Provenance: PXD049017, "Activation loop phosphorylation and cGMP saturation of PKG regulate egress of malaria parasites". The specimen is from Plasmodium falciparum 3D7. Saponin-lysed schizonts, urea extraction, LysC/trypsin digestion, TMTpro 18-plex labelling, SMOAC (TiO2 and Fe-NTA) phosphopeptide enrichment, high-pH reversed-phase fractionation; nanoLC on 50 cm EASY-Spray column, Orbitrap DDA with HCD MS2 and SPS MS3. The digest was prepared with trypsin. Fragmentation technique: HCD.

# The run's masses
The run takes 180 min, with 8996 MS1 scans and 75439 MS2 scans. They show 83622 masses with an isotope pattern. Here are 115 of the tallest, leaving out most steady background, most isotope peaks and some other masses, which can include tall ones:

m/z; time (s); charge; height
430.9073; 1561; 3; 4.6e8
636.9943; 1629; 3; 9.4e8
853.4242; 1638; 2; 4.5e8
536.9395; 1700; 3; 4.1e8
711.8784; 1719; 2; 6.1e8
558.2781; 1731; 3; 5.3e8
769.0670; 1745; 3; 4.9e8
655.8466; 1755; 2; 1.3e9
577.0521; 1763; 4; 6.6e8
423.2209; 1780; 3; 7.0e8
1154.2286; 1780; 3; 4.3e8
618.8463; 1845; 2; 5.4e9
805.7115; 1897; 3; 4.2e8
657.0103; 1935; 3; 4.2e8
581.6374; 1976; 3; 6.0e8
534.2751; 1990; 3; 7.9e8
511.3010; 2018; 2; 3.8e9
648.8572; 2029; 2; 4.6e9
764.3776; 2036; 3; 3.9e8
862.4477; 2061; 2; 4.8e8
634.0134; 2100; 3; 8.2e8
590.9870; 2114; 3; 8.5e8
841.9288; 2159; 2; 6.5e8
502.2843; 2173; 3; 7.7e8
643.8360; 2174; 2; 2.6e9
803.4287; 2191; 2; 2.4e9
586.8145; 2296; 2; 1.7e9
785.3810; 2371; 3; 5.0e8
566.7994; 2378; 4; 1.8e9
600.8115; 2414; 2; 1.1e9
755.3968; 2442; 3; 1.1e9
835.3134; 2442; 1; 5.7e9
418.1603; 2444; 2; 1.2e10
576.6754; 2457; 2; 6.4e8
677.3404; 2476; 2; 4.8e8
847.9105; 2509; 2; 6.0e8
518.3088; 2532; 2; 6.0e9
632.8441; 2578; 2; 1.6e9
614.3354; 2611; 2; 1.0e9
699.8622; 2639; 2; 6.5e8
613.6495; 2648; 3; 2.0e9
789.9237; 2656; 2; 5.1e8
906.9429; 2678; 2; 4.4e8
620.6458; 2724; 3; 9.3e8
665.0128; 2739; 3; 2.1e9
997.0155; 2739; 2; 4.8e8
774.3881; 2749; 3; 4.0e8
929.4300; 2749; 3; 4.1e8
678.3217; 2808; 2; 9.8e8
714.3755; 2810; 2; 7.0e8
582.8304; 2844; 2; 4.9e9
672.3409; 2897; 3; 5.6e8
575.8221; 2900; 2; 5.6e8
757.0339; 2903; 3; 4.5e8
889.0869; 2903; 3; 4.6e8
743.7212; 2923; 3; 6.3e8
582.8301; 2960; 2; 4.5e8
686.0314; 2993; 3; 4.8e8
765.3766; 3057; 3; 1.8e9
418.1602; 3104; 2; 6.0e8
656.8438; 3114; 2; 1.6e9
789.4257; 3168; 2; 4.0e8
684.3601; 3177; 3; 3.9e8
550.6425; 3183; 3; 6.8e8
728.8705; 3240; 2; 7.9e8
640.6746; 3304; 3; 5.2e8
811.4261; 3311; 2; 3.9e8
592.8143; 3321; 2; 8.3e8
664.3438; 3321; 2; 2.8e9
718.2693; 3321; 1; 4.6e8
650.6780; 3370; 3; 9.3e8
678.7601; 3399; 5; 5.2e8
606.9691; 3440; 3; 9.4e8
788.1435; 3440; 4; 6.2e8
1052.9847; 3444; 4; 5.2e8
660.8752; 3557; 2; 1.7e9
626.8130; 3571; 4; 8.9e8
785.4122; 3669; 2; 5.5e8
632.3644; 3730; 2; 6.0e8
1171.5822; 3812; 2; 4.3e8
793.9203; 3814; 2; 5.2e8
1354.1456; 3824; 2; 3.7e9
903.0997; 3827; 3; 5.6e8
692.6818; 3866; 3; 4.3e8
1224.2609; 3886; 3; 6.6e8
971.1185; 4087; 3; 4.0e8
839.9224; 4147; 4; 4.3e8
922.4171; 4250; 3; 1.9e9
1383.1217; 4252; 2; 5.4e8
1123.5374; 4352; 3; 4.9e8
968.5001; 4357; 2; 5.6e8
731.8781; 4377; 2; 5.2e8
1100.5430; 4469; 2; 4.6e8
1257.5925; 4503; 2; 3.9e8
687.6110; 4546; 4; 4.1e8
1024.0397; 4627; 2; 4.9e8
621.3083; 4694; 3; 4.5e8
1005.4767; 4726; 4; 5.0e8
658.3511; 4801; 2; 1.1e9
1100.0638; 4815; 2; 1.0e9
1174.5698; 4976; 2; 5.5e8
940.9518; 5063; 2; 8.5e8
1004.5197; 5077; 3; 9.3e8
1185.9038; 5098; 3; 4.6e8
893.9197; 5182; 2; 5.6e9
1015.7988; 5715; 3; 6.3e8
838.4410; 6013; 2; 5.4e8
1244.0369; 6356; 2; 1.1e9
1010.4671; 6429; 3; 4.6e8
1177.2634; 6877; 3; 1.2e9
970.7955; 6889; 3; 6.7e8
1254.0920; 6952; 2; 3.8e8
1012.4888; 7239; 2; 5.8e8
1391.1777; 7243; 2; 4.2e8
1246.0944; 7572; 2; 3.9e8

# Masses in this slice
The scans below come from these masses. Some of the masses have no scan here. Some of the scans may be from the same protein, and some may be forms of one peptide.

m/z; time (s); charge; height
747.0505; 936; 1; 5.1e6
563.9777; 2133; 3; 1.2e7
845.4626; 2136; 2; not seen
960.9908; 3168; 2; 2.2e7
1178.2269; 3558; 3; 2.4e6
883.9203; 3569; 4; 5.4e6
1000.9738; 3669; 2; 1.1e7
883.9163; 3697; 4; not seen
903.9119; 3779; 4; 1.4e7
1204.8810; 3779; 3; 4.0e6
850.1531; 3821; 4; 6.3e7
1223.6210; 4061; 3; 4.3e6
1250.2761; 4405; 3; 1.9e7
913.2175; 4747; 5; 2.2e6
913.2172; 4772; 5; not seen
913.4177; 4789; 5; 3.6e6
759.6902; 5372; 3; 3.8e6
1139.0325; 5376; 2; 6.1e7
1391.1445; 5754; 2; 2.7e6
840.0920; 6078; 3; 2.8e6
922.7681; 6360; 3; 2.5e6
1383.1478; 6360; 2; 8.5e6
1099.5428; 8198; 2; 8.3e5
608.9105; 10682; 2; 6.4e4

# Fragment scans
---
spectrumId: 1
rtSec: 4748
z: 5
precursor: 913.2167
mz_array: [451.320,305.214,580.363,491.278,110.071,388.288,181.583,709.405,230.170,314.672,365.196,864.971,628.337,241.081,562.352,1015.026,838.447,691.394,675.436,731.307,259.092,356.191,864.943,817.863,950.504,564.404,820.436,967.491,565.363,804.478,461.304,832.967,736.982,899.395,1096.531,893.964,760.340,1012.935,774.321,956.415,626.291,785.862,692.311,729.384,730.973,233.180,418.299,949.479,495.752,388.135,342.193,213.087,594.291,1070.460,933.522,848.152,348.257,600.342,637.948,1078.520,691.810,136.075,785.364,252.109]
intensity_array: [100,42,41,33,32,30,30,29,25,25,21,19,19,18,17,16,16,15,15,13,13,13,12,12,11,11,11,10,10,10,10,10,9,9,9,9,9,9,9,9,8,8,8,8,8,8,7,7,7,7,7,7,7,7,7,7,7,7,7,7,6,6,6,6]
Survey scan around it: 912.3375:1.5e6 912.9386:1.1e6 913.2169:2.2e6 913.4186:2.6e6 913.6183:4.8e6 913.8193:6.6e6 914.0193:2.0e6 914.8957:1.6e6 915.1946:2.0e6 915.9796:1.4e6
Peptide: (tmtpro)-GEHTFNM(ox)NMHNYNNNS(ph)EVELK(tmtpro)EEEEEEEK(tmtpro) (fairly high, 85%); or (tmtpro)-GEHTFNMNM(ox)HNYNNNS(ph)EVELK(tmtpro)EEEEEEEK(tmtpro) (very low, 10%)
Fragment assignments (first sequence): y1 (451.320), y2 (580.363), y3 (709.405), y4 (838.447), y5 (967.491), y6 (1096.531), y9^2+ (893.964), y10^2+ (950.504), y11^2+ (1015.026), b2 (491.278), b3 (628.337), b3^2+ (314.672), b4 (729.384), b4^2+ (365.196), b6^2+ (495.752), b8^2+ (626.291), b9^2+ (691.810), b10^2+ (760.340), b14^2+ (1012.935), y2-H2O (562.352), y3-H2O (691.394), y4-H2O (820.436), y5-H2O (949.479), y6-H2O (1078.520), b4-H2O^2+ (356.191), a3 (600.342), internal EE-H2O (241.081), internal HN (252.109), internal EE (259.092), internal EEE (388.135), internal ELK(tmtpro) (675.436), internal ELK(tmtpro)E (804.478), imm H (110.071), imm Y (136.075), whole tag (305.214), b9^2+ isotope (692.311)

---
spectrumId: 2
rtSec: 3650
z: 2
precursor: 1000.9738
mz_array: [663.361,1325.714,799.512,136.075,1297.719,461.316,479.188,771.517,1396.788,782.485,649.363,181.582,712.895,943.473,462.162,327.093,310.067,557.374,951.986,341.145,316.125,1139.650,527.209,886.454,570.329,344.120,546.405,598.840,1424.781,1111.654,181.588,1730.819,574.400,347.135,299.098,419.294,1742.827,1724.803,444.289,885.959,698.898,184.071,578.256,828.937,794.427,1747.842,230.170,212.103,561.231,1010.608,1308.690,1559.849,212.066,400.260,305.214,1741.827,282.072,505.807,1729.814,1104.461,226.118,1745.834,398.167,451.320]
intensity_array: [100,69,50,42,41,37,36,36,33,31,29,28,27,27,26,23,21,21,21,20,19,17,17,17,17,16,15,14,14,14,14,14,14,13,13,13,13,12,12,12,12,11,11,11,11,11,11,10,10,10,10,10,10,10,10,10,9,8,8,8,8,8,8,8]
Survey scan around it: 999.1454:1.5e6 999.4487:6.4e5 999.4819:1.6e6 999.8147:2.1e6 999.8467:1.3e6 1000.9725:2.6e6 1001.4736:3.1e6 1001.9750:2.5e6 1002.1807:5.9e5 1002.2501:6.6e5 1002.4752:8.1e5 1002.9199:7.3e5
Peptide: (tmtpro)-RLPQPNEGEVYS(ph)NN (high, 99%)
Fragment assignments: b1 (461.316), b2 (574.400), b4 (799.512), b6 (1010.608), b7 (1139.650), b7^2+ (570.329), b8^2+ (598.840), b9 (1325.714), b9^2+ (663.361), b10 (1424.781), b10^2+ (712.895), b11^2+ (794.427), y3-H3PO4 (316.125), y4-H3PO4 (479.188), y5-H3PO4 (578.256), y10-H3PO4 (1104.461), b2-NH3 (557.374), b4-NH3 (782.485), b9-NH3 (1308.690), b12-H3PO4^2+ (828.937), b13-H3PO4^2+ (885.959), a2 (546.405), a4 (771.517), a7 (1111.654), a9 (1297.719), a10 (1396.788), precursor-H3PO4^2+ (951.986), internal PN (212.103), internal PQ (226.118), internal PNE (341.145), internal PNEG (398.167), internal PNEGE (527.209), imm Y (136.075), whole tag (305.214), b13-H3PO4^2+ isotope (886.454)

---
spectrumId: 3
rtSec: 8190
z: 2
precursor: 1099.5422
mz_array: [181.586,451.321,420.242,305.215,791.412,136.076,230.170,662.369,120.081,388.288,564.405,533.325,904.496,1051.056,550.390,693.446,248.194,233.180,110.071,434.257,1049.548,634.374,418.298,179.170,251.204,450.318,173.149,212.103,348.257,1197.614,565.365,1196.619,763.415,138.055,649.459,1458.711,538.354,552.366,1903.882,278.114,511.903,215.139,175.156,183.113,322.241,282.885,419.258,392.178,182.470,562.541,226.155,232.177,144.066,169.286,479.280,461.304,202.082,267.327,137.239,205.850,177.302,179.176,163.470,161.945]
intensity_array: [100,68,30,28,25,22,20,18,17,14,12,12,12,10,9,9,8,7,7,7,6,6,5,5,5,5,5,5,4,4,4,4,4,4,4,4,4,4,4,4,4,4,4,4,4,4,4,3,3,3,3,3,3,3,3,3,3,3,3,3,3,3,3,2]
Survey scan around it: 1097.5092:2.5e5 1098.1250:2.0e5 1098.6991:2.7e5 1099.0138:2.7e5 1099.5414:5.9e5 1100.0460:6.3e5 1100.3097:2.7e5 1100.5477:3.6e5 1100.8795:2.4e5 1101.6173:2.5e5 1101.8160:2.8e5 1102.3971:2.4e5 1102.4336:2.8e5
Peptide: (tmtpro)-DLEELFGDS(ph)DELK(tmtpro) (high, 99%)
Fragment assignments: y1 (451.321), y2 (564.405), y3 (693.446), b1 (420.242), b2 (533.325), b3 (662.369), b4 (791.412), b5 (904.496), y7-H3PO4 (1049.548), y8-H3PO4 (1196.619), a3 (634.374), a4 (763.415), imm F (120.081), whole tag (305.215), y8-H3PO4 isotope (1197.614)

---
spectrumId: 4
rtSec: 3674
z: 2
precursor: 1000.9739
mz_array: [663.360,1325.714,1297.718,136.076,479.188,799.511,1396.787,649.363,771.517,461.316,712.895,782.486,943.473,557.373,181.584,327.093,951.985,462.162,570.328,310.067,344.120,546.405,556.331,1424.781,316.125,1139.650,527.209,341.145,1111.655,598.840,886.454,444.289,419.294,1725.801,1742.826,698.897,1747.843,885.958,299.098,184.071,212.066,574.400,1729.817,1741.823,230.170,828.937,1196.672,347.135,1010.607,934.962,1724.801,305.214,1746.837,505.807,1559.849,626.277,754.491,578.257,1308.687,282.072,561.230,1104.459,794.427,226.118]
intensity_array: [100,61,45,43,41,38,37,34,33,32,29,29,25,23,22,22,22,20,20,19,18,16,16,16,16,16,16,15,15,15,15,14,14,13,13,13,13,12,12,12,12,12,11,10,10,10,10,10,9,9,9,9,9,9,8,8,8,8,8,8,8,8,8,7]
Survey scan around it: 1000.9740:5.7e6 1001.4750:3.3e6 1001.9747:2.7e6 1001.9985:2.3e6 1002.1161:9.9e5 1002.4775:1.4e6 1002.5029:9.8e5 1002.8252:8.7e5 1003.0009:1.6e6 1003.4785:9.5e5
The same precursor as scan 2 and at about the same time. The peaks in common include scan 2's b7, b7^2+, b8^2+, b9, b9^2+, b10, b10^2+ and b11^2+.
Peptide: (tmtpro)-RLPQPNEGEVYS(ph)NN (high, 99%)
Fragment assignments: b1 (461.316), b2 (574.400), b4 (799.511), b6 (1010.607), b7 (1139.650), b7^2+ (570.328), b8 (1196.672), b8^2+ (598.840), b9 (1325.714), b9^2+ (663.360), b10 (1424.781), b10^2+ (712.895), b11^2+ (794.427), y3-H3PO4 (316.125), y4-H3PO4 (479.188), y5-H3PO4 (578.257), y10-H3PO4 (1104.459), b2-NH3 (557.373), b4-NH3 (782.486), b9-NH3 (1308.687), b12-H3PO4^2+ (828.937), b13-H3PO4^2+ (885.958), a2 (546.405), a4 (771.517), a7 (1111.655), a9 (1297.718), a10 (1396.787), precursor-H3PO4^2+ (951.985), internal PQ (226.118), internal PNE (341.145), internal PNEGE (527.209), internal PNEGEV (626.277), imm Y (136.076), whole tag (305.214), b13-H3PO4^2+ isotope (886.454)

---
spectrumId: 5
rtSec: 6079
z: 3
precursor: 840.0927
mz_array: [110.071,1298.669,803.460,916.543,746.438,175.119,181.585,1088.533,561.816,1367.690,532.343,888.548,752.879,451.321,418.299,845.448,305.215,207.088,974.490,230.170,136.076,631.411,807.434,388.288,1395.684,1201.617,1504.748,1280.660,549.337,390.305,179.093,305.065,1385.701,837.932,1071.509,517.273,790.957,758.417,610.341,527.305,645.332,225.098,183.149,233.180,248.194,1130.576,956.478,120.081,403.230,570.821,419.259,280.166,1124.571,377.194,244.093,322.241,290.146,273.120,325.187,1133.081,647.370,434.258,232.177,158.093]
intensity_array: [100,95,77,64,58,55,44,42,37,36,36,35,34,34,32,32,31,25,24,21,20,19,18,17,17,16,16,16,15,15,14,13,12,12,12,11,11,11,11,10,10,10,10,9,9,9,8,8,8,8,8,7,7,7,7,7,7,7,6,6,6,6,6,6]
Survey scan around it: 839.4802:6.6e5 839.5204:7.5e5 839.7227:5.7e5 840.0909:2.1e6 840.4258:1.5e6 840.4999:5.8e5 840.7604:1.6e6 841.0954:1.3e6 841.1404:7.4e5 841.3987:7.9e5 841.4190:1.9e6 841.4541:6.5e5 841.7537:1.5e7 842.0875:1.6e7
Peptide: (tmtpro)-INVN(deam)GIHS(ph)PLNESLQNLDR (fairly high, 90%)
Fragment assignments: y1 (175.119), y2 (290.146), y3 (403.230), y4 (517.273), y5 (645.332), y6 (758.417), y7 (845.448), y8 (974.490), y9 (1088.533), y10 (1201.617), y11 (1298.669), b1 (418.299), b2 (532.343), b3 (631.411), b4 (746.438), b5 (803.460), b6 (916.543), b7^2+ (527.305), y1-NH3 (158.093), y2-NH3 (273.120), y8-H2O (956.478), y9-NH3 (1071.509), y11-H2O (1280.660), y12-H3PO4 (1367.690), y13-H3PO4 (1504.748), y13-H3PO4^2+ (752.879), y15-H3PO4^2+ (837.932), b8-H3PO4^2+ (561.816), b9-H3PO4^2+ (610.341), a1 (390.305), a6 (888.548), precursor-H3PO4^3+ (807.434), internal NE (244.093), internal HS(ph) (305.065), internal PLN (325.187), imm H (110.071), whole tag (305.215)

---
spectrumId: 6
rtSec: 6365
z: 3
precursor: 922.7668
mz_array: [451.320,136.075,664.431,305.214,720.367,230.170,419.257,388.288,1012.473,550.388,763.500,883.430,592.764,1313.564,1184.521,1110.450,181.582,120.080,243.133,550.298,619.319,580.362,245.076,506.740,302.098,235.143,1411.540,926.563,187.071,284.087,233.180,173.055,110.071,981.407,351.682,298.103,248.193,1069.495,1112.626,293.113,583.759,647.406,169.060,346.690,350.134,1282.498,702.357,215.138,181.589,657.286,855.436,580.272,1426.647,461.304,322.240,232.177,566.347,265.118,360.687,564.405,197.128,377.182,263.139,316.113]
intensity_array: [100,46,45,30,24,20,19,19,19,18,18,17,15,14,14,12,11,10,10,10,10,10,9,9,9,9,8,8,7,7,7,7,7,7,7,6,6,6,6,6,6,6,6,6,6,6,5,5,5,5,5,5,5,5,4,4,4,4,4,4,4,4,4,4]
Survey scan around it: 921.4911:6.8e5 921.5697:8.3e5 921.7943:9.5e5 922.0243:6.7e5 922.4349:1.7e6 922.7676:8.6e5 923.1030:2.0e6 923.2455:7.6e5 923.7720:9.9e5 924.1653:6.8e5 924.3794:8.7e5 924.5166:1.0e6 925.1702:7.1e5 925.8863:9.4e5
Peptide: (tmtpro)-NMS(ph)TYEGDELEGEYVNVK(tmtpro) as its M+1 isotope (fairly high, 85%); or (tmtpro)-NMST(ph)YEGDELEGEYVNVK(tmtpro) as its M+1 isotope (very low, 10%)
Fragment assignments (first sequence): y1 (451.320), y2 (550.388), y3 (664.431), y4 (763.500), y5 (926.563), y7 (1112.626), b1 (419.257), b2 (550.298), b5 (981.407), b6 (1110.450), b8 (1282.498), b9 (1411.540), y3-NH3 (647.406), b3-H3PO4 (619.319), b4-H3PO4 (720.367), b5-H3PO4 (883.430), b6-H3PO4 (1012.473), b7-H3PO4 (1069.495), b8-H3PO4 (1184.521), b9-H3PO4 (1313.564), b10-H3PO4 (1426.647), internal EG-H2O (169.060), internal GD (173.055), internal EG (187.071), internal EL-CO (215.138), internal YV-CO (235.143), internal EL (243.133), internal DE (245.076), internal YV (263.139), internal TY (265.118), internal EGD-H2O (284.087), internal YE (293.113), internal EGE-H2O (298.103), internal EGD (302.098), internal EGE (316.113), internal YEG (350.134), internal YVN (377.182), imm Y (136.075), whole tag (305.214)

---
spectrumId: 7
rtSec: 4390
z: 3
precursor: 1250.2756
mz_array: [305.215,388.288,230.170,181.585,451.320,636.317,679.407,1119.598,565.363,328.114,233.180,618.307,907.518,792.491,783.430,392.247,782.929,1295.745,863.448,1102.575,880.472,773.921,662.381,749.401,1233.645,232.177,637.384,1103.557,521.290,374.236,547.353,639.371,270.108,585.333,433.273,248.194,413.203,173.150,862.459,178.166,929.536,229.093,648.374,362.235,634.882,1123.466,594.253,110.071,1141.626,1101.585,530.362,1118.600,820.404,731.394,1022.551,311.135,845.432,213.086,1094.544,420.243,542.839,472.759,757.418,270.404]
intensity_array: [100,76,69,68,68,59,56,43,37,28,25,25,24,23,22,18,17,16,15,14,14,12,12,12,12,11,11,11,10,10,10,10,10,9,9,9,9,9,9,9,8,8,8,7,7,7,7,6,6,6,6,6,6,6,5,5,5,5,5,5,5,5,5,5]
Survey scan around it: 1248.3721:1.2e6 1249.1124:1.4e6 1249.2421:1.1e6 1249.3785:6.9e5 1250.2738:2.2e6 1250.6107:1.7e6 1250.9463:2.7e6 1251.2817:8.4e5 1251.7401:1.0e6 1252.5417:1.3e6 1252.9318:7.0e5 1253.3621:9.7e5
Peptide: (tmtpro)-SEDINK(tmtpro)PGDINNS(ph)DDVNNPDDINNK(tmtpro) (high, 99%)
Fragment assignments: y1 (451.320), y2 (565.363), y3 (679.407), y4 (792.491), y5 (907.518), y6 (1022.551), y7 (1119.598), y8 (1233.645), b1 (392.247), b2 (521.290), b3 (636.317), b4 (749.401), b5 (863.448), b6 (1295.745), b6^2+ (648.374), b9^2+ (782.929), y2-H2O (547.353), y3-NH3 (662.381), y7-H2O (1101.585), y7-NH3 (1102.575), b3-H2O (618.307), b4-H2O (731.394), b5-H2O (845.432), b6-H2O^2+ (639.371), b9-H2O^2+ (773.921), internal PD (213.086), internal NN (229.093), internal PGD (270.108), internal PDD (328.114), internal K(tmtpro)P (530.362), whole tag (305.215), b9^2+ isotope (783.430)

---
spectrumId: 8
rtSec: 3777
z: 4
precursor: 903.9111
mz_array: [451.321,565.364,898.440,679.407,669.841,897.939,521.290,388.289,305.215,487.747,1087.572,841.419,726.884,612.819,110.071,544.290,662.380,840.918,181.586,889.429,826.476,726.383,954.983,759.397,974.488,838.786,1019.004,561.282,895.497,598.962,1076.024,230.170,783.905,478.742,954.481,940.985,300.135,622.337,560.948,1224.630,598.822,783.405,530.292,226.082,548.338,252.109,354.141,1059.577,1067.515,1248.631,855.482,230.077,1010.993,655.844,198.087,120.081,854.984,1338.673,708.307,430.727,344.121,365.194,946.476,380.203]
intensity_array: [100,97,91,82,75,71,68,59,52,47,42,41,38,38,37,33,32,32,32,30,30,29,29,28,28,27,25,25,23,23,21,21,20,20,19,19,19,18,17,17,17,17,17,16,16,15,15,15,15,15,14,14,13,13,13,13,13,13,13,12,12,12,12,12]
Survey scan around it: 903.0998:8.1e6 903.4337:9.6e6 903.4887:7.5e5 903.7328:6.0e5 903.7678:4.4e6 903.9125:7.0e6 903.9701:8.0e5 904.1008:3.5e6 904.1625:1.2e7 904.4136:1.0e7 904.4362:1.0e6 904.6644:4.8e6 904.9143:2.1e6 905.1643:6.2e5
Peptide: (tmtpro)-TDTHTNIHNINDNIENSSS(ph)QS(ph)FNNK(tmtpro) (low, 40%); or (tmtpro)-TDTHTNIHNINDNIENSS(ph)SQS(ph)FNNK(tmtpro) (very low, 30%); or (tmtpro)-TDTHTNIHNINDNIENS(ph)SSQS(ph)FNNK(tmtpro) (very low, 25%)
Fragment assignments (first sequence): y1 (451.321), y2 (565.364), y3 (679.407), y4 (826.476), b2 (521.290), b3 (622.337), b4 (759.397), b4^2+ (380.203), b5^2+ (430.727), b6 (974.488), b6^2+ (487.747), b7 (1087.572), b7^2+ (544.290), b8 (1224.630), b8^2+ (612.819), b9 (1338.673), b9^2+ (669.841), b10^2+ (726.383), b11^2+ (783.405), b12^2+ (840.918), b12^3+ (560.948), b13^2+ (897.939), b13^3+ (598.962), b14^2+ (954.481), b15^2+ (1019.004), b16^2+ (1076.024), y2-NH3 (548.338), y3-NH3 (662.380), y5-H3PO4 (895.497), b6-H2O^2+ (478.742), b13-NH3^2+ (889.429), b16-NH3^2+ (1067.515), a7 (1059.577), internal ND (230.077), internal HN (252.109), internal NDN (344.121), internal DTH (354.141), internal NIH (365.194), imm H (110.071), imm F (120.081), whole tag (305.215), b12^3+ isotope (561.282), b10^2+ isotope (726.884), b11^2+ isotope (783.905), b12^2+ isotope (841.419), b13^2+ isotope (898.440), b14^2+ isotope (954.983)

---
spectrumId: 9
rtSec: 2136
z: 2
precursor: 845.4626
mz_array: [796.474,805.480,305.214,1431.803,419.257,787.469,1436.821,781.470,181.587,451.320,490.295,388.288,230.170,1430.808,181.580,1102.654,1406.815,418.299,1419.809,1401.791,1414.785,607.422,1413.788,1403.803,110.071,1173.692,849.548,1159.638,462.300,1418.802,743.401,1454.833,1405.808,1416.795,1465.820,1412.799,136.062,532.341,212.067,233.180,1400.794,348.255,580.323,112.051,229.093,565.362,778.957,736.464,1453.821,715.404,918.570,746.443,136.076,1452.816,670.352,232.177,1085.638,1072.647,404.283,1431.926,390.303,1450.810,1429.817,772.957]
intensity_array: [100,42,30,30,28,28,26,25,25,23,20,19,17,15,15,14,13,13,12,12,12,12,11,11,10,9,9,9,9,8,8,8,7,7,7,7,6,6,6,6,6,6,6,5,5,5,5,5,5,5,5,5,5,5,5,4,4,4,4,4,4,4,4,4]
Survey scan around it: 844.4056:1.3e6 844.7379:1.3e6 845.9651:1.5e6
Peptide: (tmtpro)-NAPSS(ph)IERK(tmtpro) (fairly high, 90%); or (tmtpro)-NAPS(ph)SIERK(tmtpro) (very low, 5%)
Fragment assignments (first sequence): y1 (451.320), y2 (607.422), y3 (736.464), y4 (849.548), b1 (419.257), b2 (490.295), y5-H3PO4 (918.570), y7-H3PO4 (1102.654), y8-H3PO4 (1173.692), b5-H3PO4 (743.401), a2 (462.300), precursor-H3PO4^2+ (796.474), whole tag (305.214)

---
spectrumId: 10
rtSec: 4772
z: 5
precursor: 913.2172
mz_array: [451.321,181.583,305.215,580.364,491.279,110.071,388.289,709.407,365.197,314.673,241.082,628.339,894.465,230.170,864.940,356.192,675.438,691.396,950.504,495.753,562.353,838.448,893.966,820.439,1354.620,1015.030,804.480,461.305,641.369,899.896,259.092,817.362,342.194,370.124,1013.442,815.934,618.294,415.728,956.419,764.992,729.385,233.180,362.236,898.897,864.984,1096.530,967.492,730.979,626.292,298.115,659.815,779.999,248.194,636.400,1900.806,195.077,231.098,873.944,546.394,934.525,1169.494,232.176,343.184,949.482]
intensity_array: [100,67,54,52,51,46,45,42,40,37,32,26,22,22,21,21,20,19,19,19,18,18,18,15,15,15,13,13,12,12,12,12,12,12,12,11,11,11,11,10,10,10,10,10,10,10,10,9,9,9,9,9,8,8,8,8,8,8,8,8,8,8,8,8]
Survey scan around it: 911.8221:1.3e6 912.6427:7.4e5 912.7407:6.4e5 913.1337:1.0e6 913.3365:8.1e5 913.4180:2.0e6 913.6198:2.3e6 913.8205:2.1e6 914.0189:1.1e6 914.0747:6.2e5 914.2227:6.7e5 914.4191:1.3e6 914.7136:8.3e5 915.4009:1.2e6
The same precursor as scan 1 and at about the same time. Recurring here: that scan's y2, y3, y4, y5, y6, y9^2+, y10^2+ and y11^2+.
Peptide: (tmtpro)-GEHTFNM(ox)NMHNYNNNS(ph)EVELK(tmtpro)EEEEEEEK(tmtpro) (low, 55%); or (tmtpro)-GEHTFNMNM(ox)HNYNNNS(ph)EVELK(tmtpro)EEEEEEEK(tmtpro) (low, 45%)
Fragment assignments (first sequence): y1 (451.321), y2 (580.364), y3 (709.407), y4 (838.448), y5 (967.492), y6 (1096.530), y8 (1354.620), y9^2+ (893.966), y10^2+ (950.504), y11^2+ (1015.030), b1 (362.236), b2 (491.279), b3 (628.339), b3^2+ (314.673), b4 (729.385), b4^2+ (365.197), b6^2+ (495.753), b8^2+ (626.292), b11^2+ (817.362), b12^2+ (898.897), y2-H2O (562.353), y3-H2O (691.396), y4-H2O (820.439), y5-H2O (949.482), b4-H2O^2+ (356.192), internal EE-CO (231.098), internal EE-H2O (241.082), internal EE (259.092), internal LK(tmtpro) (546.394), internal ELK(tmtpro) (675.438), internal ELK(tmtpro)E (804.480), imm H (110.071), whole tag (305.215), y9^2+ isotope (894.465)

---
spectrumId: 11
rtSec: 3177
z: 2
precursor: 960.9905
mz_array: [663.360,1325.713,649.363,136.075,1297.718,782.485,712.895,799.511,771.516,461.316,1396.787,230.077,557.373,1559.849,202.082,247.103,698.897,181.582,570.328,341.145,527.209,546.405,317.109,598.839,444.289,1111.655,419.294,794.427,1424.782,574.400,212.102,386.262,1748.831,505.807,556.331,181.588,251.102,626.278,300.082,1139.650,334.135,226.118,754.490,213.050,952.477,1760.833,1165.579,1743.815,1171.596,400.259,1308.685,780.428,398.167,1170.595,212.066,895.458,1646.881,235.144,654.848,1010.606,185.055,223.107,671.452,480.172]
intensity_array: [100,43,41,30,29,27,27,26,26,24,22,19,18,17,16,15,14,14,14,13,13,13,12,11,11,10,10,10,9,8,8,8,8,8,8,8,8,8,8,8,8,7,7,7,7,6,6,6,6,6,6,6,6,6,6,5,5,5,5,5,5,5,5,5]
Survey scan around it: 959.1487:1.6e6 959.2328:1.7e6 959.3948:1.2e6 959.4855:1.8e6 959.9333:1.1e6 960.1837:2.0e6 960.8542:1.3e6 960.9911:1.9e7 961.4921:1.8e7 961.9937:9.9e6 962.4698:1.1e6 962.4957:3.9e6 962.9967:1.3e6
Relative to scan 2, this peptide measures about 79.97 Da lighter. Shared peaks include that scan's b7, b7^2+, b8^2+, b9, b9^2+, b10, b10^2+ and b11^2+.
Peptide: (tmtpro)-RLPQPNEGEVYSNN (high, 99%)
Fragment assignments: y2 (247.103), y3 (334.135), b1 (461.316), b2 (574.400), b3 (671.452), b4 (799.511), b6 (1010.606), b7 (1139.650), b7^2+ (570.328), b8^2+ (598.839), b9 (1325.713), b9^2+ (663.360), b10 (1424.782), b10^2+ (712.895), b11^2+ (794.427), y2-NH3 (230.077), y3-NH3 (317.109), y4-NH3 (480.172), b2-NH3 (557.373), b4-NH3 (782.485), b9-NH3 (1308.685), b9-NH3^2+ (654.848), a2 (546.405), a4 (771.516), a7 (1111.655), a9 (1297.718), a10 (1396.787), precursor-NH3^2+ (952.477), internal SN (202.082), internal PN (212.102), internal YS-CO (223.107), internal PQ (226.118), internal YS (251.102), internal PNE (341.145), internal PNEG (398.167), internal PNEGE (527.209), internal PNEGEV (626.278), imm Y (136.075)

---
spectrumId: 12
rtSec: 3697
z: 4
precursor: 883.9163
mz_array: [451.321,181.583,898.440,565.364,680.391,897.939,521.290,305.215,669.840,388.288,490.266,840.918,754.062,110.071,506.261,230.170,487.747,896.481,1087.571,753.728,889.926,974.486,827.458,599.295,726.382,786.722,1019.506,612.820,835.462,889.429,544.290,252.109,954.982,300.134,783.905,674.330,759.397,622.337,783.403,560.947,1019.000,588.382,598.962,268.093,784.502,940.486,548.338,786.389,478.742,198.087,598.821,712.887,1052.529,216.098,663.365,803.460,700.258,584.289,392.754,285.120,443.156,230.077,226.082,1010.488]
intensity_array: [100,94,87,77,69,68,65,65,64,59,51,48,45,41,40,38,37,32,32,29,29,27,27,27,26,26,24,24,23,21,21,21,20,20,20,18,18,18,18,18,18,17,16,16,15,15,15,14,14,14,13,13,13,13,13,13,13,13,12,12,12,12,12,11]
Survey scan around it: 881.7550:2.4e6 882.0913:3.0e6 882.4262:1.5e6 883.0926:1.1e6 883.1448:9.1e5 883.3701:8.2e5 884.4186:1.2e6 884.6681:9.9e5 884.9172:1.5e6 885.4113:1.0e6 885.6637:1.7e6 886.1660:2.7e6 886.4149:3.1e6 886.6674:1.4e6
Peptide: (tmtpro)-TDTHTNIHNINDNIENSSSQS(ph)FNNK(tmtpro) (very low, 35%); or (tmtpro)-TDTHTNIHNINDNIENSS(ph)SQSFNNK(tmtpro) (very low, 25%); or (tmtpro)-TDTHTNIHNINDNIENS(ph)SSQSFNNK(tmtpro) (very low, 20%); or (tmtpro)-TDTHTNIHNINDNIENSSS(ph)QSFNNK(tmtpro) (very low, 15%)
Fragment assignments (first sequence): y1 (451.321), y2 (565.364), b2 (521.290), b3 (622.337), b4 (759.397), b6 (974.486), b6^2+ (487.747), b7 (1087.571), b7^2+ (544.290), b8^2+ (612.820), b9^2+ (669.840), b10^2+ (726.382), b11^2+ (783.403), b12^2+ (840.918), b12^3+ (560.947), b13^2+ (897.939), b13^3+ (598.962), b15^2+ (1019.000), y2-NH3 (548.338), b6-H2O^2+ (478.742), b13-NH3^2+ (889.429), b15-NH3^2+ (1010.488), internal TN-H2O (198.087), internal TN (216.098), internal ND (230.077), internal HN (252.109), imm H (110.071), whole tag (305.215), b13^3+ isotope (599.295), b11^2+ isotope (783.905), b13-NH3^2+ isotope (889.926), b13^2+ isotope (898.440), b15^2+ isotope (1019.506)

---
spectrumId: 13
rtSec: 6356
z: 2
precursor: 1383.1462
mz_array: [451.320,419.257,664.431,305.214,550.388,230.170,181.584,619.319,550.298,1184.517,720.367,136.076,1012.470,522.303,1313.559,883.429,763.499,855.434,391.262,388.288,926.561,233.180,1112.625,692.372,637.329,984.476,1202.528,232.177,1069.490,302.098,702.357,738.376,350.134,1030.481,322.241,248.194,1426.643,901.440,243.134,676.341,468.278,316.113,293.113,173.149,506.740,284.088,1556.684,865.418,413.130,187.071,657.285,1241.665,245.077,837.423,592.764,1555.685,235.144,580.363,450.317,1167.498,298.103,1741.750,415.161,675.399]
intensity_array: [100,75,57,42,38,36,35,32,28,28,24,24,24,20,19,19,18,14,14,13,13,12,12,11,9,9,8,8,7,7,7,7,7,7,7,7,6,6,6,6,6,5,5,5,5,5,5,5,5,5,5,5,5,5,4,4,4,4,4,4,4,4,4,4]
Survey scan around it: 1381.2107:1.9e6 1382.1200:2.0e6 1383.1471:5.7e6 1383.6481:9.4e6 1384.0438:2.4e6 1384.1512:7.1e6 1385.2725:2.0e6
Peptide: (tmtpro)-NMST(ph)YEGDELEGEYVNVK(tmtpro) (medium, 80%); or (tmtpro)-NMS(ph)TYEGDELEGEYVNVK(tmtpro) (very low, 15%)
Fragment assignments (first sequence): y1 (451.320), y2 (550.388), y3 (664.431), y4 (763.499), y5 (926.561), y7 (1112.625), y8 (1241.665), b1 (419.257), b2 (550.298), b3 (637.329), b3-H2O (619.319), b4-H3PO4 (720.367), b5-H3PO4 (883.429), b6-H3PO4 (1012.470), b7-H3PO4 (1069.490), b8-H3PO4 (1184.517), b9-H3PO4 (1313.559), b10-H3PO4 (1426.643), b11-H3PO4 (1555.685), b13-H3PO4 (1741.750), a1 (391.262), a2 (522.303), internal EG (187.071), internal EL (243.134), internal DE (245.077), internal EGD-H2O (284.088), internal YE (293.113), internal EGE-H2O (298.103), internal EGD (302.098), internal EGE (316.113), internal YEG (350.134), imm Y (136.076), whole tag (305.214), b11-H3PO4 isotope (1556.684)

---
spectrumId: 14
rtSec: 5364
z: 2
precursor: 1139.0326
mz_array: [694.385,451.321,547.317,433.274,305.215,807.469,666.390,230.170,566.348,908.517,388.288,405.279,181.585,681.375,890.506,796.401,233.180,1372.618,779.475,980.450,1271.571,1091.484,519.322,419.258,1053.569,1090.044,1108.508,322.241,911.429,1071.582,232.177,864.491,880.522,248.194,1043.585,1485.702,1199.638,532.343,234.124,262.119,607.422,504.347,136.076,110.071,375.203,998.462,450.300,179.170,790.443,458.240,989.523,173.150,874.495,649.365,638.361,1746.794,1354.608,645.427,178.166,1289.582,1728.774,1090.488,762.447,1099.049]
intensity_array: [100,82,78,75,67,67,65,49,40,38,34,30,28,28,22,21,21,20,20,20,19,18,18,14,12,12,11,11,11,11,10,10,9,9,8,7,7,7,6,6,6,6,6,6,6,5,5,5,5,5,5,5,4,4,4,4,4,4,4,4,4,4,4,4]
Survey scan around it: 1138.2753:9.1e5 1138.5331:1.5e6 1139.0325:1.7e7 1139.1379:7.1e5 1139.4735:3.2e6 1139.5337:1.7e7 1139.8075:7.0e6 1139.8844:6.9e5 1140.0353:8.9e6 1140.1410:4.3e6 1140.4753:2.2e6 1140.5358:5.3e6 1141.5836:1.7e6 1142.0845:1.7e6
Peptide: (tmtpro)-QNFLTYQS(ph)DDDDK(tmtpro) (high, 99%)
Fragment assignments: y1 (451.321), y2 (566.348), y3 (681.375), y4 (796.401), y5 (911.429), b1 (433.274), b2 (547.317), b3 (694.385), b4 (807.469), b5 (908.517), b6 (1071.582), b7 (1199.638), y6-H3PO4 (980.450), y7-H3PO4 (1108.508), y8-H3PO4 (1271.571), y9-H3PO4 (1372.618), y10-H3PO4 (1485.702), b4-NH3 (790.443), b5-H2O (890.506), b6-H2O (1053.569), b12-H3PO4 (1728.774), a1 (405.279), a2 (519.322), a3 (666.390), a4 (779.475), a5 (880.522), a6 (1043.585), precursor-H3PO4^2+ (1090.044), internal NF-CO (234.124), internal NF (262.119), internal NFL (375.203), imm Y (136.076), whole tag (305.215)

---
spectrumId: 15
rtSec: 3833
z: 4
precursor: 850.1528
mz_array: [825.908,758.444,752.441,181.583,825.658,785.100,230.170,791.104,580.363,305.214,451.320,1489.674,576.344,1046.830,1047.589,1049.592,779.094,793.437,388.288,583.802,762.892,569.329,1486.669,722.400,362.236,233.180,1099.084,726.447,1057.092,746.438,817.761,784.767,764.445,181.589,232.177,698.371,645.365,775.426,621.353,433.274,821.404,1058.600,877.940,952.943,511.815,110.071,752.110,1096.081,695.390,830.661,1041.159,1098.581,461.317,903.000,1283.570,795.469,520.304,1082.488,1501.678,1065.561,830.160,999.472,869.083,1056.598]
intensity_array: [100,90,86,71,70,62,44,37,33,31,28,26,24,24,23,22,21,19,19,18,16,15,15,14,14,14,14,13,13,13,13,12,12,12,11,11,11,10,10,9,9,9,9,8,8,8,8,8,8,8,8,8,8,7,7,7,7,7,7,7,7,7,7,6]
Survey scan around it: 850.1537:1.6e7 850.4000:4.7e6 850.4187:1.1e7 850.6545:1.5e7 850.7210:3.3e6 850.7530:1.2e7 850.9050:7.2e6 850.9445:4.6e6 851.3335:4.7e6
Peptide: (tmtpro)-GNNK(tmtpro)DEEEETYFS(ph)GREEDEK(tmtpro) (medium, 65%); or (tmtpro)-GNNK(tmtpro)DEEEETY(ph)FSGREEDEK(tmtpro) (very low, 25%); or (tmtpro)-GNNK(tmtpro)DEEEET(ph)YFSGREEDEK(tmtpro) (very low, 5%)
Fragment assignments (first sequence): y1 (451.320), y2 (580.363), y3 (695.390), y7^2+ (583.802), b1 (362.236), b4^2+ (511.815), b5^2+ (569.329), b7^2+ (698.371), b8^2+ (762.892), b10^2+ (877.940), y13-H3PO4^2+ (952.943), precursor-H3PO4^4+ (825.658), whole tag (305.214), precursor-H3PO4^4+ isotope (825.908)

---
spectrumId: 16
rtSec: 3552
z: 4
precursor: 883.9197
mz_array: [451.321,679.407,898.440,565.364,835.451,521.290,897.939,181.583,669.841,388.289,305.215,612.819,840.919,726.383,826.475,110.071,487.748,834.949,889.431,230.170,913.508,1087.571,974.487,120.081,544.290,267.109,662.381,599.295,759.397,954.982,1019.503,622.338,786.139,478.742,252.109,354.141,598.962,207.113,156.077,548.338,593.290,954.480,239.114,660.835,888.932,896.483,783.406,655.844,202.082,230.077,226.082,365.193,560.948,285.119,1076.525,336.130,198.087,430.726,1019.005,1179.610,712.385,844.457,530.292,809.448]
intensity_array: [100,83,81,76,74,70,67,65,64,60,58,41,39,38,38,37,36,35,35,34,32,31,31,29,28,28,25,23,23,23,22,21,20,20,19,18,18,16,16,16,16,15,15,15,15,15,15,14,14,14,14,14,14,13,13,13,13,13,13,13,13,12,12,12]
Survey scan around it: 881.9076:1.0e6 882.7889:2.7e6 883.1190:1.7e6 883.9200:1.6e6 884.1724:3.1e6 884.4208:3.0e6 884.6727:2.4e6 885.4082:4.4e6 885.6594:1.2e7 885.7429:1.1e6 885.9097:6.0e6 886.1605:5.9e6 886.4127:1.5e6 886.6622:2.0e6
Peptide: (tmtpro)-TDTHTNIHNINDNIENSS(ph)SQSFNNK(tmtpro) (very low, 35%); or (tmtpro)-TDTHTNIHNINDNIENSSS(ph)QSFNNK(tmtpro) (very low, 30%); or (tmtpro)-TDTHTNIHNINDNIENS(ph)SSQSFNNK(tmtpro) (very low, 30%)
Fragment assignments (first sequence): y1 (451.321), y2 (565.364), y3 (679.407), y4 (826.475), y5 (913.508), b2 (521.290), b3 (622.338), b4 (759.397), b5^2+ (430.726), b6 (974.487), b6^2+ (487.748), b7 (1087.571), b7^2+ (544.290), b8^2+ (612.819), b9^2+ (669.841), b10^2+ (726.383), b11^2+ (783.406), b12^2+ (840.919), b12^3+ (560.948), b13^2+ (897.939), b13^3+ (598.962), b14^2+ (954.480), b15^2+ (1019.005), y2-NH3 (548.338), y3-NH3 (662.381), y4-NH3 (809.448), y5-NH3 (896.483), b6-H2O^2+ (478.742), b9-H2O^2+ (660.835), b13-H2O^2+ (888.932), b13-NH3^2+ (889.431), internal NS (202.082), internal ND (230.077), internal TH (239.114), internal HN (252.109), internal DTH-H2O (336.130), internal DTH (354.141), internal NIH (365.193), imm H (110.071), imm F (120.081), whole tag (305.215), b13^3+ isotope (599.295), b13^2+ isotope (898.440), b14^2+ isotope (954.982), b15^2+ isotope (1019.503)

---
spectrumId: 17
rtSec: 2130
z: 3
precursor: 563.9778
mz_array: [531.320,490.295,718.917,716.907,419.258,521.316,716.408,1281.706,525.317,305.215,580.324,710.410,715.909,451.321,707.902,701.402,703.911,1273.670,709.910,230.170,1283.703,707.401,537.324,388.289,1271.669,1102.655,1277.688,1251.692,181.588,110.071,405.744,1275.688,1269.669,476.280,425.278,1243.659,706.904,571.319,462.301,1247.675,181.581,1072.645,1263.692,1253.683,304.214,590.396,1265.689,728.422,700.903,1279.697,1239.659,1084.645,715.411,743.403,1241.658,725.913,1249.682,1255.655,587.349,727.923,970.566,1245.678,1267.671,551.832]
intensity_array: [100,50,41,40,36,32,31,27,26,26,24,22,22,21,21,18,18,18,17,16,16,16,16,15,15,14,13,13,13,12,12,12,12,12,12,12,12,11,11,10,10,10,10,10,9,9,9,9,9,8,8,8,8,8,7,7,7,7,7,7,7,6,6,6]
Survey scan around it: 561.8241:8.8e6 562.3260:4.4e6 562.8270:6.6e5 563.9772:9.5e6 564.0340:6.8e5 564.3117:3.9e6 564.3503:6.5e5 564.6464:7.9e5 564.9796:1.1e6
The same neutral mass as scan 9, at another charge and at about the same time. Recurring here: scan 9's b1, b2 and y1.
Peptide: (tmtpro)-NAPSS(ph)IERK(tmtpro) (medium, 65%); or (tmtpro)-NAPS(ph)SIERK(tmtpro) (very low, 35%)
Fragment assignments (first sequence): y1 (451.321), y2^2+ (304.214), y4^2+ (425.278), y8 (1271.669), b1 (419.258), b2 (490.295), b3 (587.349), y2-NH3 (590.396), y7-H3PO4 (1102.655), y7-H3PO4^2+ (551.832), b5-H3PO4 (743.403), b8-H3PO4^2+ (571.319), a2 (462.301), precursor-H3PO4^3+ (531.320), whole tag (305.215)

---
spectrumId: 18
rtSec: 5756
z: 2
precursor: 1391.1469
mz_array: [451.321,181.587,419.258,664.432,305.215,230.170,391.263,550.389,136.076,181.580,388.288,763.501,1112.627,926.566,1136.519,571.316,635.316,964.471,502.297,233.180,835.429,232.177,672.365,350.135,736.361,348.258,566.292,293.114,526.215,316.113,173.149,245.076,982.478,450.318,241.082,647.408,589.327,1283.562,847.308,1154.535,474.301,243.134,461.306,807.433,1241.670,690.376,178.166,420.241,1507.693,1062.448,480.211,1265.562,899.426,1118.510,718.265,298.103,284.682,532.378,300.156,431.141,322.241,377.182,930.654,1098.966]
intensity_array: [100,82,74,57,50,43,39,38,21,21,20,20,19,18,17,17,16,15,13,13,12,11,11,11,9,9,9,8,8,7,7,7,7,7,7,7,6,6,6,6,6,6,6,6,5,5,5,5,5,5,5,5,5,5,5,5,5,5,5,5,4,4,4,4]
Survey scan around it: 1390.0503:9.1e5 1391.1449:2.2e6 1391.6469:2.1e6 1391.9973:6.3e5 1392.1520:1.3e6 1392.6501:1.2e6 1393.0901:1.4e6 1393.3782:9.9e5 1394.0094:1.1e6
Peptide: (tmtpro)-NM(ox)S(ph)TYEGDELEGEYVNVK(tmtpro) (medium, 80%); or (tmtpro)-NM(ox)ST(ph)YEGDELEGEYVNVK(tmtpro) (very low, 20%)
Fragment assignments (first sequence): y1 (451.321), y2 (550.389), y3 (664.432), y4 (763.501), y5 (926.566), y7 (1112.627), y8 (1241.670), b1 (419.258), b2 (566.292), y2-H2O (532.378), y3-NH3 (647.408), b2-CH4SO (502.297), b3-H3PO4 (635.316), b4-H3PO4 (736.361), b5-H3PO4 (899.426), b6-CH4SO (1062.448), a1 (391.263), internal EL (243.134), internal DE (245.076), internal YE (293.114), internal EGE-H2O (298.103), internal LEG (300.156), internal EGE (316.113), internal YEG (350.135), internal YVN (377.182), internal EGDE (431.141), imm Y (136.076), whole tag (305.215)

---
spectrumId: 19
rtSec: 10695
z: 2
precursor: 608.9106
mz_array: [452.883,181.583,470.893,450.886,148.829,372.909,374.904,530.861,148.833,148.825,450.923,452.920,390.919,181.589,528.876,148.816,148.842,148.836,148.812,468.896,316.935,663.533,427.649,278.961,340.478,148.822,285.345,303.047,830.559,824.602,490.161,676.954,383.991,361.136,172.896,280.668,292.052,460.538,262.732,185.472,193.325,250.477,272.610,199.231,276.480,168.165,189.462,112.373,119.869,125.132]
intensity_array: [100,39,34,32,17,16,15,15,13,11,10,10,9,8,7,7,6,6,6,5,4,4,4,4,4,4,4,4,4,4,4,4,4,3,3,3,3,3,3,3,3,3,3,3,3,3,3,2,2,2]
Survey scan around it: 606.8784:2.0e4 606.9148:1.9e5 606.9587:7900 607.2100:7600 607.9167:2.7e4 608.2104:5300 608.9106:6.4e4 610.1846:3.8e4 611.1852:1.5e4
Peptide: no reliable match

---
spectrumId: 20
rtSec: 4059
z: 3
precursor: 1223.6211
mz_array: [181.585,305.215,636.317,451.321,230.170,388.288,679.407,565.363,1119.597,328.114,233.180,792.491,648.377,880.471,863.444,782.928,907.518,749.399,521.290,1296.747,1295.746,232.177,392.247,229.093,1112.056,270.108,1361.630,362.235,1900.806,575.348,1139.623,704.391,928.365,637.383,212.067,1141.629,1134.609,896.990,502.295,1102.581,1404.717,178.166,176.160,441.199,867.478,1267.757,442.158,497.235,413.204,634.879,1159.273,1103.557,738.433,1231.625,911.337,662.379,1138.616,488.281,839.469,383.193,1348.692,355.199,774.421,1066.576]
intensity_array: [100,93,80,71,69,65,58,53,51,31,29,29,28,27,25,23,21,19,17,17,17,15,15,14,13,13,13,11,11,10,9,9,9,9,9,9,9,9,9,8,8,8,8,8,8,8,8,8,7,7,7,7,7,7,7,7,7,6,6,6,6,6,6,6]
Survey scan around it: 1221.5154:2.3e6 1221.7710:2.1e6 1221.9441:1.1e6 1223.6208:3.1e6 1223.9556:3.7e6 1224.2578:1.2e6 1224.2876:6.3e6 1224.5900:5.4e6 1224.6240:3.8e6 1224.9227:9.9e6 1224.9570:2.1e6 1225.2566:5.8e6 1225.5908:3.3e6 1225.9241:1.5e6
Relative to scan 7, this peptide measures about 79.96 Da lighter. Shared peaks include scan 7's b6^2+, b9^2+, y1, y2, y3, y4, y5 and y7.
Peptide: (tmtpro)-SEDINK(tmtpro)PGDINNSDDVNNPDDINNK(tmtpro) (high, 99%)
Fragment assignments: y1 (451.321), y2 (565.363), y3 (679.407), y4 (792.491), y5 (907.518), y7 (1119.597), b1 (392.247), b2 (521.290), b3 (636.317), b4 (749.399), b5 (863.444), b6 (1295.746), b6^2+ (648.377), b9^2+ (782.928), b10^2+ (839.469), b15^2+ (1112.056), y3-NH3 (662.379), y7-NH3 (1102.581), b9-NH3^2+ (774.421), a6 (1267.757), internal NN (229.093), internal PGD (270.108), internal PDD (328.114), internal PGDI (383.193), internal PDDI (441.199), internal NPDD (442.158), internal PGDIN (497.235), whole tag (305.215), b6 isotope (1296.747)

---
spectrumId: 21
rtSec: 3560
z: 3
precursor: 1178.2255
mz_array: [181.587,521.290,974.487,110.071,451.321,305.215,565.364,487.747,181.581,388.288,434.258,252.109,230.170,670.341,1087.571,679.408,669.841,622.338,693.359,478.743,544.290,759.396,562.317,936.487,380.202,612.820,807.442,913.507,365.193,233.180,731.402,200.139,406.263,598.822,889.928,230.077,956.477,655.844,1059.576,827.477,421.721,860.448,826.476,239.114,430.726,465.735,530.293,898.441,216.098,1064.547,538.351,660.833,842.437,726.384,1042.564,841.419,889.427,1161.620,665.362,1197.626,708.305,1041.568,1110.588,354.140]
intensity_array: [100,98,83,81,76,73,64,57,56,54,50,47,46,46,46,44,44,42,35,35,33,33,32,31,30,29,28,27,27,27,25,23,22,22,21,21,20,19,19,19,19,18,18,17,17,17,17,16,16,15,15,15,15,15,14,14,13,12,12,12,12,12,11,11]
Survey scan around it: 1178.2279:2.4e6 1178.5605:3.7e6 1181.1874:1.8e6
Peptide: (tmtpro)-TDTHTNIHNINDNIENSSS(ph)QSFNNK(tmtpro) (fairly high, 85%); or (tmtpro)-TDTHTNIHNINDNIENSS(ph)SQSFNNK(tmtpro) (very low, 10%)
Fragment assignments (first sequence): y1 (451.321), y2 (565.364), y3 (679.408), y4 (826.476), y5 (913.507), y6 (1041.568), b1 (406.263), b2 (521.290), b3 (622.338), b4 (759.396), b4^2+ (380.202), b5 (860.448), b5^2+ (430.726), b6 (974.487), b6^2+ (487.747), b7 (1087.571), b7^2+ (544.290), b8^2+ (612.820), b9^2+ (669.841), b10^2+ (726.384), y7-H3PO4 (1110.588), y8-H3PO4 (1197.626), b5-H2O (842.437), b5-H2O^2+ (421.721), b6-H2O (956.477), b6-H2O^2+ (478.743), b9-H2O^2+ (660.833), b13-NH3^2+ (889.427), a4 (731.402), a7 (1059.576), internal TN (216.098), internal ND (230.077), internal TH (239.114), internal HN (252.109), internal DTH (354.140), internal NIH (365.193), imm H (110.071), whole tag (305.215), b9^2+ isotope (670.341), y4 isotope (827.477), b13-NH3^2+ isotope (889.928), y6 isotope (1042.564)

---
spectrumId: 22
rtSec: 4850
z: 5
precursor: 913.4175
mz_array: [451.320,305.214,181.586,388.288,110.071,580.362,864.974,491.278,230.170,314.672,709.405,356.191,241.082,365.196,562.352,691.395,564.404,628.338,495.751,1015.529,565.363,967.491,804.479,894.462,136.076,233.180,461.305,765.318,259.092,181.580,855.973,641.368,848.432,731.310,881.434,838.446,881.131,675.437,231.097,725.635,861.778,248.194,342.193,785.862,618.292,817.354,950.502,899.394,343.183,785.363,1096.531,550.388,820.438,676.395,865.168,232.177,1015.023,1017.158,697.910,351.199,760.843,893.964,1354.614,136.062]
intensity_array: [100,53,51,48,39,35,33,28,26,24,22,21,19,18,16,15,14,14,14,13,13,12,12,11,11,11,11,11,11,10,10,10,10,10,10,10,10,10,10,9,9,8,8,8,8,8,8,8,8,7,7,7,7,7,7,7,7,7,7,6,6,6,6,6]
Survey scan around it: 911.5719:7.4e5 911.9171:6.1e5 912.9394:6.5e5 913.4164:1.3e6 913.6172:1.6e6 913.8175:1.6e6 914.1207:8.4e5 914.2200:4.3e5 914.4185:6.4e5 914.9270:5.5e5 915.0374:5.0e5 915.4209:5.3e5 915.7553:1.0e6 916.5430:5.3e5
Peptide: (tmtpro)-GEHTFNMNM(ox)HNYNNNS(ph)EVELK(tmtpro)EEEEEEEK(tmtpro) as its M+1 isotope (low, 50%); or (tmtpro)-GEHTFNMNM(ox)HNY(ph)NNNSEVELK(tmtpro)EEEEEEEK(tmtpro) as its M+1 isotope (very low, 35%)
Fragment assignments (first sequence): y1 (451.320), y2 (580.362), y3 (709.405), y4 (838.446), y5 (967.491), y6 (1096.531), y8 (1354.614), y9^2+ (893.964), y10^2+ (950.502), y11^2+ (1015.023), b2 (491.278), b3 (628.338), b3^2+ (314.672), b4^2+ (365.196), b6^2+ (495.751), b8^2+ (618.292), b11^2+ (817.354), y2-H2O (562.352), y3-H2O (691.395), y4-H2O (820.438), b4-H2O^2+ (356.191), internal EE-CO (231.097), internal EE-H2O (241.082), internal EE (259.092), internal ELK(tmtpro) (675.437), internal ELK(tmtpro)E (804.479), imm H (110.071), imm Y (136.076), whole tag (305.214), y9^2+ isotope (894.462), y11^2+ isotope (1015.529)

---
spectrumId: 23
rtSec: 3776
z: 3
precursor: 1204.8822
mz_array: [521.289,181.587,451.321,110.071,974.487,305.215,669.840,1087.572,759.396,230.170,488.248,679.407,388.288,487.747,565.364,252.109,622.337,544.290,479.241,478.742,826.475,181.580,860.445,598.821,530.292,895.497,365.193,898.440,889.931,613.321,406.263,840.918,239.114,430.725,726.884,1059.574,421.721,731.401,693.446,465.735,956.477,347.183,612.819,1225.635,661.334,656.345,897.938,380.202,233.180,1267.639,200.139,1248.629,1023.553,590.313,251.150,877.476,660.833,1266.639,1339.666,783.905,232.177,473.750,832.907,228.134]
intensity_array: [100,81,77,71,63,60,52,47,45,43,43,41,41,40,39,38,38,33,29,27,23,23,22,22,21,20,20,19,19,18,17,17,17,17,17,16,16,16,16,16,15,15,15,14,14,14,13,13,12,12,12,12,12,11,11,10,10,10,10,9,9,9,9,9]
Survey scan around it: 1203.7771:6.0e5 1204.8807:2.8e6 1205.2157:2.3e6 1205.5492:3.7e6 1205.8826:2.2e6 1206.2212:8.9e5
Peptide: (tmtpro)-TDTHTNIHNINDNIENSSS(ph)QS(ph)FNNK(tmtpro) (low, 40%); or (tmtpro)-TDTHTNIHNINDNIENS(ph)SSQS(ph)FNNK(tmtpro) (very low, 30%); or (tmtpro)-TDTHTNIHNINDNIENSS(ph)SQS(ph)FNNK(tmtpro) (very low, 25%)
Fragment assignments (first sequence): y1 (451.321), y2 (565.364), y3 (679.407), y4 (826.475), b1 (406.263), b2 (521.289), b3 (622.337), b4 (759.396), b4^2+ (380.202), b5 (860.445), b5^2+ (430.725), b6 (974.487), b6^2+ (487.747), b7 (1087.572), b7^2+ (544.290), b8^2+ (612.819), b9^2+ (669.840), b12^2+ (840.918), b13^2+ (897.938), y5-H3PO4 (895.497), y6-H3PO4 (1023.553), b5-H2O^2+ (421.721), b6-H2O (956.477), b6-H2O^2+ (478.742), b9-H2O^2+ (660.833), a4 (731.401), a7 (1059.574), internal NI-CO (200.139), internal NI (228.134), internal TH (239.114), internal IH (251.150), internal HN (252.109), internal NIH (365.193), imm H (110.071), whole tag (305.215), b6-H2O^2+ isotope (479.241), b6^2+ isotope (488.248), b8^2+ isotope (613.321), b9-H2O^2+ isotope (661.334), b13^2+ isotope (898.440)

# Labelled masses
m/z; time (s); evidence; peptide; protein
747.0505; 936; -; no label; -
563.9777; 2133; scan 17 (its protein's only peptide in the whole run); (tmtpro)-NAPSS(ph)IERK(tmtpro) (site uncertain); RRM domain-containing protein (C6KT14) (rests on one peptide)
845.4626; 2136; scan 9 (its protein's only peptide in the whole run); (tmtpro)-NAPSS(ph)IERK(tmtpro) (site uncertain); RRM domain-containing protein (C6KT14) (rests on one peptide)
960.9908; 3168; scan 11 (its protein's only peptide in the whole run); (tmtpro)-RLPQPNEGEVYSNN; Ubiquitin-conjugating enzyme E2, putative (O97241) (rests on one peptide)
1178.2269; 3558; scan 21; (tmtpro)-TDTHTNIHNINDNIENSSS(ph)QSFNNK(tmtpro) (site uncertain); Protein CAF40, putative (Q8I427)
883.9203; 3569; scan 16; (tmtpro)-TDTHTNIHNINDNIENSS(ph)SQSFNNK(tmtpro) (site uncertain); Protein CAF40, putative (Q8I427)
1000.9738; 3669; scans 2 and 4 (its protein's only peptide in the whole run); (tmtpro)-RLPQPNEGEVYS(ph)NN; Ubiquitin-conjugating enzyme E2, putative (O97241) (rests on one peptide)
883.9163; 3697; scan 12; (tmtpro)-TDTHTNIHNINDNIENSSSQS(ph)FNNK(tmtpro) (site uncertain); Protein CAF40, putative (Q8I427)
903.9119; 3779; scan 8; (tmtpro)-TDTHTNIHNINDNIENSSS(ph)QS(ph)FNNK(tmtpro) (site uncertain); Protein CAF40, putative (Q8I427)
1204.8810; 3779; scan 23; (tmtpro)-TDTHTNIHNINDNIENSSS(ph)QS(ph)FNNK(tmtpro) (site uncertain); Protein CAF40, putative (Q8I427)
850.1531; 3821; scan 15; (tmtpro)-GNNK(tmtpro)DEEEETYFS(ph)GREEDEK(tmtpro) (site uncertain); Structural maintenance of chromosomes protein 4 (Q8I413)
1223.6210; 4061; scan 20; (tmtpro)-SEDINK(tmtpro)PGDINNSDDVNNPDDINNK(tmtpro); Protein CAF40, putative (Q8I427)
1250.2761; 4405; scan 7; (tmtpro)-SEDINK(tmtpro)PGDINNS(ph)DDVNNPDDINNK(tmtpro); Protein CAF40, putative (Q8I427)
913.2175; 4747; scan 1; (tmtpro)-GEHTFNM(ox)NMHNYNNNS(ph)EVELK(tmtpro)EEEEEEEK(tmtpro) (site uncertain); Uncharacterized protein (Q8IC38)
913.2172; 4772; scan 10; (tmtpro)-GEHTFNM(ox)NMHNYNNNS(ph)EVELK(tmtpro)EEEEEEEK(tmtpro) (site uncertain); Uncharacterized protein (Q8IC38)
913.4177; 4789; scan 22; (tmtpro)-GEHTFNMNM(ox)HNYNNNS(ph)EVELK(tmtpro)EEEEEEEK(tmtpro) as its M+1 isotope (site uncertain); Uncharacterized protein (Q8IC38)
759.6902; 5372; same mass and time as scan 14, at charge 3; (tmtpro)-QNFLTYQS(ph)DDDDK(tmtpro); Uncharacterized protein (Q8IC38)
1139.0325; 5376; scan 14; (tmtpro)-QNFLTYQS(ph)DDDDK(tmtpro); Uncharacterized protein (Q8IC38)
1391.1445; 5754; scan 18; (tmtpro)-NM(ox)S(ph)TYEGDELEGEYVNVK(tmtpro) (site uncertain); Uncharacterized protein (Q8IC38)
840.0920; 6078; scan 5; (tmtpro)-INVN(deam)GIHS(ph)PLNESLQNLDR; Protein CAF40, putative (Q8I427)
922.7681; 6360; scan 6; (tmtpro)-NMS(ph)TYEGDELEGEYVNVK(tmtpro) as its M+1 isotope (site uncertain); Uncharacterized protein (Q8IC38)
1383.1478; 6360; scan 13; (tmtpro)-NMST(ph)YEGDELEGEYVNVK(tmtpro) (site uncertain); Uncharacterized protein (Q8IC38)
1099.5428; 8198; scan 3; (tmtpro)-DLEELFGDS(ph)DELK(tmtpro); Structural maintenance of chromosomes protein 4 (Q8I413)
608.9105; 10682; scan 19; no label; -

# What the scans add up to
- Scans 1, 6, 10, 13, 14, 18 and 22: 3 peptides of Uncharacterized protein (PF3D7_0703200, Q8IC38). These scans cover residues 113-130, 206-234 and 1449-1461 of its 1540 residues.
- Scans 3 and 15: 2 peptides of Structural maintenance of chromosomes protein 4 (PF3D7_0509100, Q8I413). These scans cover residues 225-244 and 1424-1436 of its 1708 residues.
- Scans 5, 7, 8, 12, 16, 20, 21 and 23: 3 peptides of Protein CAF40, putative (PF3D7_0507600, Q8I427). These scans cover residues 76-119 and 550-574 of its 652 residues.